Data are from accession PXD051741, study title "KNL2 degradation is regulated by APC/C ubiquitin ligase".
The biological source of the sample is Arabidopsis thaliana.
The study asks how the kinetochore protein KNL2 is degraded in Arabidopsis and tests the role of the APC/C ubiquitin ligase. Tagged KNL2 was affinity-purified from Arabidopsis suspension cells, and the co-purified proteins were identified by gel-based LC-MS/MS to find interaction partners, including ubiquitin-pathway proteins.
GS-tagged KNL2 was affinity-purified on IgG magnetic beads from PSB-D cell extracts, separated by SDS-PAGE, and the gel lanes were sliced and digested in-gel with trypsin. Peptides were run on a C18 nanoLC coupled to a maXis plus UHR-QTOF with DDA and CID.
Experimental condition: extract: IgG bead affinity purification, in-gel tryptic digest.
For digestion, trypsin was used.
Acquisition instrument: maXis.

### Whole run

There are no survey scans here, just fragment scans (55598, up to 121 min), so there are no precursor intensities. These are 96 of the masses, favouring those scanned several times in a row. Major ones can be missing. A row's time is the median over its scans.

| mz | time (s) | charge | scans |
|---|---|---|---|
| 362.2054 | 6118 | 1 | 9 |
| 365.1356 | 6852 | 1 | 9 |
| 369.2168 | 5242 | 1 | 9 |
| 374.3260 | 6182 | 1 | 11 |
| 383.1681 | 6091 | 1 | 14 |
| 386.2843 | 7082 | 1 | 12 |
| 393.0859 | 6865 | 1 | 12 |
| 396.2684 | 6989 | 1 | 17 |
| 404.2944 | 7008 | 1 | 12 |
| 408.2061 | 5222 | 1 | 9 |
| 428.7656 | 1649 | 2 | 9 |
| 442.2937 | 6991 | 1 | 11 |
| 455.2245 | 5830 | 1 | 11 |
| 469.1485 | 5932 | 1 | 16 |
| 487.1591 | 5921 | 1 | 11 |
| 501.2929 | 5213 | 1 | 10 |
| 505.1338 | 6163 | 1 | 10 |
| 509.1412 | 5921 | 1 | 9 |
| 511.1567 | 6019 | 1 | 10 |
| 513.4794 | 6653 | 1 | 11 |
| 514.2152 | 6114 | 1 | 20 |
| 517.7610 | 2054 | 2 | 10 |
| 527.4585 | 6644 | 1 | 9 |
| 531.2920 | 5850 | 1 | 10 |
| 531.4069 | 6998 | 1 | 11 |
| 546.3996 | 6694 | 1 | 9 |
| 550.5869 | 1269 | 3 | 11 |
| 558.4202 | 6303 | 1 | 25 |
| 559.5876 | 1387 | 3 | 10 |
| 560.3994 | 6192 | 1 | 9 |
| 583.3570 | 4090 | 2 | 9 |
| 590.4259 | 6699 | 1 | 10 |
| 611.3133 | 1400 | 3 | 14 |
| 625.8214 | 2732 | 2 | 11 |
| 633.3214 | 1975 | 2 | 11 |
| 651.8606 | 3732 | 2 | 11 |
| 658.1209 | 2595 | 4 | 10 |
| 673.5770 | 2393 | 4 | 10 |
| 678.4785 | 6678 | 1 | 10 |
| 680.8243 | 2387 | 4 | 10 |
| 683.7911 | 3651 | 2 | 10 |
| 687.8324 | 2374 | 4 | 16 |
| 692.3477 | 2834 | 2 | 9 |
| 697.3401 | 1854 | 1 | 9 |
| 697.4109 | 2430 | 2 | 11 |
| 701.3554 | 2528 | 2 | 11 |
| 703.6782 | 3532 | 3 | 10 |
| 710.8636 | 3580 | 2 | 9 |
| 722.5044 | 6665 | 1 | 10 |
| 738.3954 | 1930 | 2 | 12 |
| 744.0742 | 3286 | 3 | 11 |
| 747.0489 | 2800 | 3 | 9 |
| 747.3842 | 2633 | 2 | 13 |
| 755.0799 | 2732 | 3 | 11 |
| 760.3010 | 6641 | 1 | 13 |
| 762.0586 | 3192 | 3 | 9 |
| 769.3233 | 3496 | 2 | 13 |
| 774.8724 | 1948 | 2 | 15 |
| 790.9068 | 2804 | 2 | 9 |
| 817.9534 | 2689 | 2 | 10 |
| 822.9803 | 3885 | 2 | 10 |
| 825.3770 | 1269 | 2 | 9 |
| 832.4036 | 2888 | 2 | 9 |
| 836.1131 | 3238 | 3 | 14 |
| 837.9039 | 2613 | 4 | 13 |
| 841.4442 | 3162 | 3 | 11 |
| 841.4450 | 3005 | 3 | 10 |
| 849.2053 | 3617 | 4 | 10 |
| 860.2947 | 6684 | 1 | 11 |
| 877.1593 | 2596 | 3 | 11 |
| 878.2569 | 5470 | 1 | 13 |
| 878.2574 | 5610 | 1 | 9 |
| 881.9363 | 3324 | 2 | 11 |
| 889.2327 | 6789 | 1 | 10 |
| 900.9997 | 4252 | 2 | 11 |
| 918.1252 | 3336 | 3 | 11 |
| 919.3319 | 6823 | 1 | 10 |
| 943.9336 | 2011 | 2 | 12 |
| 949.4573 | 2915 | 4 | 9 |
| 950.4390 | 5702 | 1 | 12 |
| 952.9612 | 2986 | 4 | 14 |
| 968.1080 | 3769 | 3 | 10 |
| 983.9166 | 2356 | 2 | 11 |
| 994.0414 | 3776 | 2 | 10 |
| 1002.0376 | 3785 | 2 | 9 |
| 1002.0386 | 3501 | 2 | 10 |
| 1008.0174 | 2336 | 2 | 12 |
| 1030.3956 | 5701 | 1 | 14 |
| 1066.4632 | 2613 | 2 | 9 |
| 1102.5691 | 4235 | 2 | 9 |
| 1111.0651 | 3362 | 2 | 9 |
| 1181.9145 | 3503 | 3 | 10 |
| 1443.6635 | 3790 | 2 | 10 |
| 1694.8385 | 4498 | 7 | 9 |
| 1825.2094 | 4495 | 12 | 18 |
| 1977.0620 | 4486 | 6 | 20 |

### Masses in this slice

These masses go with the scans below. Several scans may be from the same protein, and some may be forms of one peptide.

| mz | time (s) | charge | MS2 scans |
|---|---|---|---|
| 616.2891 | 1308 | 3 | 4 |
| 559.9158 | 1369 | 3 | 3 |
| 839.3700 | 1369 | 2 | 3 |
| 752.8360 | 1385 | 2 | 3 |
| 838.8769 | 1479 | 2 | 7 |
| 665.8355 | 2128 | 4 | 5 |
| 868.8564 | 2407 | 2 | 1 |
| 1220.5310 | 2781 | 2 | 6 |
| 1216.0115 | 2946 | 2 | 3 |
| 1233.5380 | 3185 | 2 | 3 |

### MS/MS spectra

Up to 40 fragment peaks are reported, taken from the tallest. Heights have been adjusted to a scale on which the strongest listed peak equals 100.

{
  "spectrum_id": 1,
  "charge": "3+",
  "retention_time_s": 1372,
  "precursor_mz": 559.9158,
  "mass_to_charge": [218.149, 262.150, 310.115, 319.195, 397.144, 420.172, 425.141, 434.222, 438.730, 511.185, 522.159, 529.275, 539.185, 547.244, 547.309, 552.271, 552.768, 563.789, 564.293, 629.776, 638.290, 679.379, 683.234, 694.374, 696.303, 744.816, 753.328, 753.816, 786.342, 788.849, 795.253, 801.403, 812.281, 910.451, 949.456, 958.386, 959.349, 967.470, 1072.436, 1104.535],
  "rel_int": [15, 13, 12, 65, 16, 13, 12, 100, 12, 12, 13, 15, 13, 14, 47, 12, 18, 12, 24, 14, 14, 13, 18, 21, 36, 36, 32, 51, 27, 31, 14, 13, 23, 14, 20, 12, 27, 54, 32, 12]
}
Candidate: TANDGDHGSEFLN(+0.98)TAK
Confidence in the match: 99%
Source protein: Kinetochore-associated protein KNL-2 homolog (KNL2, F4KCE9)
Assigned peaks:
y2	218.149
internal GDH	310.115
y3	319.195
internal DHGS	397.144
internal DGDH	425.141
y4	434.222
y5	547.309
y10(2+)	552.768
y6	694.374
y13(2+)	696.303
y14-17(2+)	744.816
y14(2+)	753.328
y15(2+)	788.849
y8	910.451
y9-18	949.456
y9	967.470
y10	1104.535

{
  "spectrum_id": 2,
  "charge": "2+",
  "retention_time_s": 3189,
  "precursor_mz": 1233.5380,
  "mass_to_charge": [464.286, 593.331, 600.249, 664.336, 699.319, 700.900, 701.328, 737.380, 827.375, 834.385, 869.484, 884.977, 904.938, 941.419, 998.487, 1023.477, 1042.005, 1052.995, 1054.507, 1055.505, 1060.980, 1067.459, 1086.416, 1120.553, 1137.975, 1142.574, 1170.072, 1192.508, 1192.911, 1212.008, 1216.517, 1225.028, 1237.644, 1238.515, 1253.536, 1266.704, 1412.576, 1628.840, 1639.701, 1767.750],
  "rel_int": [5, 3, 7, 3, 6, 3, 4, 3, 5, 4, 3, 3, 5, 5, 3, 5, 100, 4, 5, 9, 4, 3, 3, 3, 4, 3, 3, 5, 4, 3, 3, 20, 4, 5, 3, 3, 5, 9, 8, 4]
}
Candidate: (+26.02)-LDESEVQNLC(+57.02)NDGDNGSEGFIK
Confidence in the match: 35%
Source protein: Kinetochore-associated protein KNL-2 homolog (KNL2, F4KCE9), if the peptide is right
Assigned peaks:
y4	464.286
y5	593.331
b5	600.249
b6	699.319
y7	737.380
b7	827.375
b8	941.419
y10	1023.477
b9	1054.507
precursor-17(2+)	1225.028
y13	1412.576
y15	1639.701
y16	1767.750

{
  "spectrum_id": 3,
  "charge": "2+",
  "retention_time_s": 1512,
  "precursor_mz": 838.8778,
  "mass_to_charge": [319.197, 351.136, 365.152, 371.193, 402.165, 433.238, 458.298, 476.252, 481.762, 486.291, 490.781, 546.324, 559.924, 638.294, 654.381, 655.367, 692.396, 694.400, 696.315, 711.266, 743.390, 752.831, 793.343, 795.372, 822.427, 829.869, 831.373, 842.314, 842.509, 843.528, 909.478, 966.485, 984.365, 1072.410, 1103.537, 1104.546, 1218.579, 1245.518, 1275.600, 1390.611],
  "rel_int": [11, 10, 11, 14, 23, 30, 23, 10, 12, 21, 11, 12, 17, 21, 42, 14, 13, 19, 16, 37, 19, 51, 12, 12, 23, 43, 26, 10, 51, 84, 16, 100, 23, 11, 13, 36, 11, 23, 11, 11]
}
Compared with scan 1, the neutral mass is about 0.98 Da lighter. Recurring here: that scan's y3. Shifted by that mass: that scan's y4 to 433.238, y5 to 546.324, y8 to 909.478, y9 to 966.485, y10 to 1103.537.
Candidate: TANDGDHGSEFLNTAK
Confidence in the match: 99%
Source protein: Kinetochore-associated protein KNL-2 homolog (KNL2, F4KCE9)
Assigned peaks:
y3	319.197
b4	402.165
y4	433.238
y5	546.324
y12(2+)	638.294
b7	711.266
y14(2+)	752.831
y7	822.427
precursor-18(2+)	829.869
y8	909.478
y9	966.485
b10	984.365
y10	1103.537
y11	1218.579
y12	1275.600
y13	1390.611

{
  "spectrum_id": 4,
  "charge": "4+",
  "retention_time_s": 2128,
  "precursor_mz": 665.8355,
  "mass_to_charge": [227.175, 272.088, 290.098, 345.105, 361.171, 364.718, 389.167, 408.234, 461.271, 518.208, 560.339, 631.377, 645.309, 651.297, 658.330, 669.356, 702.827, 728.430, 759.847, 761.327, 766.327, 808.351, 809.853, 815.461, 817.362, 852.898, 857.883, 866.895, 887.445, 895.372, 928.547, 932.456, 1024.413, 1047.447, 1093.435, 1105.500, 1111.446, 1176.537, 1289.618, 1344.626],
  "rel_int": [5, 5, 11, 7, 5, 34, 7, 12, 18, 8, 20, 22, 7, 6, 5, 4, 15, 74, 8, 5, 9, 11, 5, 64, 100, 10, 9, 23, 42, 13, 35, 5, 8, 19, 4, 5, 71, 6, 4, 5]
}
Candidate: SSDVEKDKSEAIDNDVISPAVGSGIK
Confidence in the match: 99%
Source protein: Kinetochore-associated protein KNL-2 homolog (KNL2, F4KCE9)
Assigned peaks:
b3-18	272.088
b3	290.098
internal DND	345.105
a4	361.171
y8(2+)	364.718
b4	389.167
y9(2+)	408.234
y5	461.271
b5	518.208
y6	560.339
y7	631.377
b12(2+)	645.309
b13(2+)	702.827
y8	728.430
b14(2+)	759.847
b7	761.327
b15-18(2+)	808.351
y9	815.461
b15(2+)	817.362
b16-18(2+)	857.883
b16(2+)	866.895
precursor(3+)	887.445
y10	928.547
b10	1105.500
b11	1176.537
b12	1289.618

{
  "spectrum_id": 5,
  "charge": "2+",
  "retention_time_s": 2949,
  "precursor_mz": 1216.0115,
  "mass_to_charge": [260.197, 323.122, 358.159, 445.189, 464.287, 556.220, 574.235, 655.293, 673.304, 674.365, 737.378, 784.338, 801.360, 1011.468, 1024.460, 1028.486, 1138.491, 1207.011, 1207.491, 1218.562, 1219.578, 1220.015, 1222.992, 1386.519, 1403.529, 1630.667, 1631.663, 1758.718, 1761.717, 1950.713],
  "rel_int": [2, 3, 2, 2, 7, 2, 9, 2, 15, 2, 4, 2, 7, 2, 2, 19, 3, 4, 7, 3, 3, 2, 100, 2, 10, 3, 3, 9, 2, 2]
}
Candidate: LDESEVQNLC(+47.98)NDGDNGSEGFIK
Confidence in the match: 40%
Source protein: Kinetochore-associated protein KNL-2 homolog (KNL2, F4KCE9), if the peptide is right
Assigned peaks:
y2	260.197
b3	358.159
b4	445.189
y4	464.287
b5-18	556.220
b5	574.235
b6-18	655.293
b6	673.304
y7	737.378
b7-17	784.338
b7	801.360
b9-17	1011.468
b9	1028.486
y11	1138.491
precursor-18(2+)	1207.011
precursor-17(2+)	1207.491
y13-17	1386.519
y13	1403.529
y15	1630.667
y15 13C	1631.663
y16	1758.718
b18-17	1950.713

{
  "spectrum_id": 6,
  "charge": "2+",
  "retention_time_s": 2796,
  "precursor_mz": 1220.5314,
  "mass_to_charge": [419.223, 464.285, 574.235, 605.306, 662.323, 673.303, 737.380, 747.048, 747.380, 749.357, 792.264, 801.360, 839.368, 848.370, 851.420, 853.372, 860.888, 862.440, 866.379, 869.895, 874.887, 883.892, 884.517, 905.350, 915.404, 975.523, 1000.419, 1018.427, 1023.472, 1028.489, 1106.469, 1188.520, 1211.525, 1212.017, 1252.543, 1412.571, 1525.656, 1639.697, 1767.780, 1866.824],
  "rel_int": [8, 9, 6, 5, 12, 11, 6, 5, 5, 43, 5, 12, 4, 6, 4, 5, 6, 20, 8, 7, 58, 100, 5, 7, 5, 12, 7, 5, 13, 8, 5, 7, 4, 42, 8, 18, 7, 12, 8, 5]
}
Candidate: LDESEVQNLC(+57.02)NDGDNGSEGFIK
Confidence in the match: 99%
Source protein: Kinetochore-associated protein KNL-2 homolog (KNL2, F4KCE9)
Assigned peaks:
y4	464.285
b5	574.235
b6	673.303
y7	737.380
b7	801.360
y8	851.420
b8	915.404
y10	1023.472
b9	1028.489
y20(2+)	1106.469
b10	1188.520
precursor-18(2+)	1211.525
precursor-17(2+)	1212.017
y12	1252.543
y13	1412.571
y14	1525.656
y15	1639.697
y17	1866.824

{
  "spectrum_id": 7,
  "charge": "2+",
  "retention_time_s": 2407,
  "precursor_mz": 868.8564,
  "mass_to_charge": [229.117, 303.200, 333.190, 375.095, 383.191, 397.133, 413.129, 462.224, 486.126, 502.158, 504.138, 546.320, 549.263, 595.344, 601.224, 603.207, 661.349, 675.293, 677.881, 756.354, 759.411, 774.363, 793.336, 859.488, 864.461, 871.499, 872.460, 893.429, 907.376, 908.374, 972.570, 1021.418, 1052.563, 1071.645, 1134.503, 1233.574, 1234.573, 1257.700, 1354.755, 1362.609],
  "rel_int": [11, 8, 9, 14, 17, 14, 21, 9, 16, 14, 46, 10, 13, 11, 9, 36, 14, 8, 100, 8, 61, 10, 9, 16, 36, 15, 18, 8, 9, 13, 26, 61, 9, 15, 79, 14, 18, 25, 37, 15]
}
Candidate: (+42.01)-DGC(+57.02)EVINNEDSEWK
Confidence in the match: 85%
Source protein: Kinetochore-associated protein KNL-2 homolog (KNL2, F4KCE9)
Assigned peaks:
y2	333.190
b3	375.095
b4-18	486.126
b4	504.138
y4	549.263
b5	603.207
y6	793.336
y7	907.376
y8	1021.418
y9	1134.503
y10	1233.574
y10 13C	1234.573
y11	1362.609

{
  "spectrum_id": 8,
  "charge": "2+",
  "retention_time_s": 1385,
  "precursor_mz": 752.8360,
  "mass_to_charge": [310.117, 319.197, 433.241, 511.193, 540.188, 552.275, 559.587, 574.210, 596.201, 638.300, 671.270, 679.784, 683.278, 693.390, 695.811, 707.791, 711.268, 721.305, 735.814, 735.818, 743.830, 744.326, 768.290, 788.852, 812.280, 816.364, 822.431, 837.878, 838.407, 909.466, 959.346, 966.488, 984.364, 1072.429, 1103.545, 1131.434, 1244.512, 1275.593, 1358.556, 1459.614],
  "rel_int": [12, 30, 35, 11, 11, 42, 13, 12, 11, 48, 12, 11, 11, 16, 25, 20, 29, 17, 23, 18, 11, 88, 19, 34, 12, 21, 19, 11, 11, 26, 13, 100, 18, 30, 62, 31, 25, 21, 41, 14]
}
Compared with scan 3, the neutral mass is about 172.08 Da lighter. Recurring here: that scan's y3, y4, y7, y8, y9, y10, y12 and y12(2+). Moved by the same mass: scan 3's b10 to 812.280 (b8 here).
Candidate: NDGDHGSEFLNTAK
Confidence in the match: 99%
Source protein: Kinetochore-associated protein KNL-2 homolog (KNL2, F4KCE9)
Assigned peaks:
y3	319.197
y4	433.241
y10(2+)	552.275
b6	596.201
y12(2+)	638.300
b13-17(2+)	671.270
b13(2+)	679.784
y6	693.390
y13(2+)	695.811
precursor-18(2+)	743.830
precursor-17(2+)	744.326
b8	812.280
y7	822.431
y8	909.466
b9	959.346
y9	966.488
b10	1072.429
y10	1103.545
y12	1275.593
b13	1358.556

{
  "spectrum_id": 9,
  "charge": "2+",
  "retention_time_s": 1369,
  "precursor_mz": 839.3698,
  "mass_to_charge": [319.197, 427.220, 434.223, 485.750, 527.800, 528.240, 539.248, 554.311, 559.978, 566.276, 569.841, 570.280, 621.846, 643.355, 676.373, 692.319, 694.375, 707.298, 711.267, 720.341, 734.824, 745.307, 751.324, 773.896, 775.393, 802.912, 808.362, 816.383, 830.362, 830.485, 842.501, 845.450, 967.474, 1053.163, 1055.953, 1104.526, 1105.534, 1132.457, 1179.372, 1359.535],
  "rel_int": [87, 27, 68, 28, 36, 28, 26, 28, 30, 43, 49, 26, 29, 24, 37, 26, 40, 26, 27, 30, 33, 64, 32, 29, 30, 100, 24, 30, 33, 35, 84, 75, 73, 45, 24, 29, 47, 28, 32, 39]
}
The same neutral mass as scan 1, at another charge and at about the same time. Shared peaks include scan 1's y3, y4, y6, y9 and y10.
Candidate: TANDGDHGSEFLN(+0.98)TAK
Confidence in the match: 85%
Source protein: Kinetochore-associated protein KNL-2 homolog (KNL2, F4KCE9)
Assigned peaks:
y3	319.197
y4	434.223
y6-18	676.373
y6	694.375
b7	711.267
precursor-18(2+)	830.362
y9	967.474
y10	1104.526
b13	1359.535

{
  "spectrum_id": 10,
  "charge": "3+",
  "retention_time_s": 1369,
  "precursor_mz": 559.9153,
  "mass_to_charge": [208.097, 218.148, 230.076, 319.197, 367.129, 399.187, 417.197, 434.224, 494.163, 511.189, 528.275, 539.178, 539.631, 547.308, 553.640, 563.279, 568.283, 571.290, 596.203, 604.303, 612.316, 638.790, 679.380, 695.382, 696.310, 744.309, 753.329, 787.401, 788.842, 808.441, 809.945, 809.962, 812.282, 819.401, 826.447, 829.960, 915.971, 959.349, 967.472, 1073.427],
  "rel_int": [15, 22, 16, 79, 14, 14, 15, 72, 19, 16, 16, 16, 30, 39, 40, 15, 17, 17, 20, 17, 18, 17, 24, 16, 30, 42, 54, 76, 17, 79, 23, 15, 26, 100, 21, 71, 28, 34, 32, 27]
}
Same neutral mass as scan 9, at another charge and at about the same time. Shared peaks include scan 9's y3, y4 and y9.
Candidate: TANDGDHGSEFLN(+0.98)TAK
Confidence in the match: 98%
Source protein: Kinetochore-associated protein KNL-2 homolog (KNL2, F4KCE9)
Assigned peaks:
y2	218.148
y3	319.197
y4-17	417.197
y4	434.224
y5	547.308
y12(2+)	638.790
y13(2+)	696.310
y14(2+)	753.329
y15(2+)	788.842
y9	967.472

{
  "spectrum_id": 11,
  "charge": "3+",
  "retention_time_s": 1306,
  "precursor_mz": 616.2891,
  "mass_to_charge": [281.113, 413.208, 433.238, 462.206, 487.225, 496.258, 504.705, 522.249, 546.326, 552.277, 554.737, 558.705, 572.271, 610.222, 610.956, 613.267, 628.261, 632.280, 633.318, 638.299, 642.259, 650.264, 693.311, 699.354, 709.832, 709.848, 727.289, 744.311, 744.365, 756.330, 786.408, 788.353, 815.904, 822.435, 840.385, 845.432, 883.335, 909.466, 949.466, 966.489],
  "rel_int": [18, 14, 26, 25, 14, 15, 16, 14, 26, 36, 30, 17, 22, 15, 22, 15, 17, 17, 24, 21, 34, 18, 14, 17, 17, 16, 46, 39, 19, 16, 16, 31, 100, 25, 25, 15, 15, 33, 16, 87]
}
Relative to scan 3, the neutral mass is about 170.10 Da heavier. Shared peaks include scan 3's y4, y5, y7, y8, y9 and y12(2+). Shifted by that mass: that scan's b4 to 572.271 (b5 here).
Candidate: (+42.01)-KTANDGDHGSEFLNTAK
Confidence in the match: 80%
Source protein: Kinetochore-associated protein KNL-2 homolog (KNL2, F4KCE9), if the peptide is right
Assigned peaks:
y4	433.238
b10-17(2+)	504.705
y5	546.326
y10(2+)	552.277
b5	572.271
y12(2+)	638.299
b12-18(2+)	642.259
b7-17	727.289
b7	744.311
b14-17(2+)	756.330
y15(2+)	788.353
y7	822.435
y8	909.466
y9-17	949.466
y9	966.489

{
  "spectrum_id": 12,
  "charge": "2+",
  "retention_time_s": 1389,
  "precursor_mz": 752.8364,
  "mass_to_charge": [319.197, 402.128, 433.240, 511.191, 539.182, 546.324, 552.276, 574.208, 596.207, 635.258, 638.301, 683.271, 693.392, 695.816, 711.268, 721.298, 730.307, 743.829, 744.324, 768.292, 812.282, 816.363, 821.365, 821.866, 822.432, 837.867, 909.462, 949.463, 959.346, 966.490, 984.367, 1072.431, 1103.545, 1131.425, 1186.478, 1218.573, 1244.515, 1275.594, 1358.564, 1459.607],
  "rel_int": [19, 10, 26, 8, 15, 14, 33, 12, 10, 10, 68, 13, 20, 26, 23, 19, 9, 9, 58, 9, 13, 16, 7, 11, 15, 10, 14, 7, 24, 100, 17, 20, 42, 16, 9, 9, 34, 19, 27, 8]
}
Same precursor as scan 8 and at about the same time. The peaks in common include that scan's y7, y8, y9, y10, y10(2+), y12, y12(2+) and y13(2+).
Candidate: NDGDHGSEFLNTAK
Confidence in the match: 99%
Source protein: Kinetochore-associated protein KNL-2 homolog (KNL2, F4KCE9)
Assigned peaks:
y3	319.197
b4	402.128
y4	433.240
a5	511.191
b5	539.182
y5	546.324
y10(2+)	552.276
b6	596.207
b12-18(2+)	635.258
y12(2+)	638.301
y6	693.392
y13(2+)	695.816
precursor-18(2+)	743.829
precursor-17(2+)	744.324
b8	812.282
y7	822.432
y8	909.462
y9-17	949.463
b9	959.346
y9	966.490
b10	1072.431
y10	1103.545
b11	1186.478
y11	1218.573
y12	1275.594
b13	1358.564

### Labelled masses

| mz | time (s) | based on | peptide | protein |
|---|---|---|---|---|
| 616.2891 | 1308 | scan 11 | (+42.01)-KTANDGDHGSEFLNTAK (uncertain) | KNL2, if the peptide is right |
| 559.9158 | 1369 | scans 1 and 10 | TANDGDHGSEFLN(+0.98)TAK | KNL2 |
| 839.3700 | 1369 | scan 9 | TANDGDHGSEFLN(+0.98)TAK | KNL2 |
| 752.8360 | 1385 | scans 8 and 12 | NDGDHGSEFLNTAK | KNL2 |
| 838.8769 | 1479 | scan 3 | TANDGDHGSEFLNTAK | KNL2 |
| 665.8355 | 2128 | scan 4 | SSDVEKDKSEAIDNDVISPAVGSGIK | KNL2 |
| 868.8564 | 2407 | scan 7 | (+42.01)-DGC(+57.02)EVINNEDSEWK | KNL2 |
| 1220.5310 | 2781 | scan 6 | LDESEVQNLC(+57.02)NDGDNGSEGFIK | KNL2 |
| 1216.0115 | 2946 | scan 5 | LDESEVQNLC(+47.98)NDGDNGSEGFIK (only a guess) | KNL2, if the peptide is right |
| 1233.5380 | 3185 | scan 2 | (+26.02)-LDESEVQNLC(+57.02)NDGDNGSEGFIK (only a guess) | KNL2, if the peptide is right |

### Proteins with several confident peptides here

- Scans 1, 3, 4, 6, 7, 8, 9, 10 and 12: 5 peptides of Kinetochore-associated protein KNL-2 homolog (KNL2, F4KCE9). These scans cover residues 207-222, 229-264 and 267-292 of its 598 residues. Scans 2, 5 and 11 may belong here too.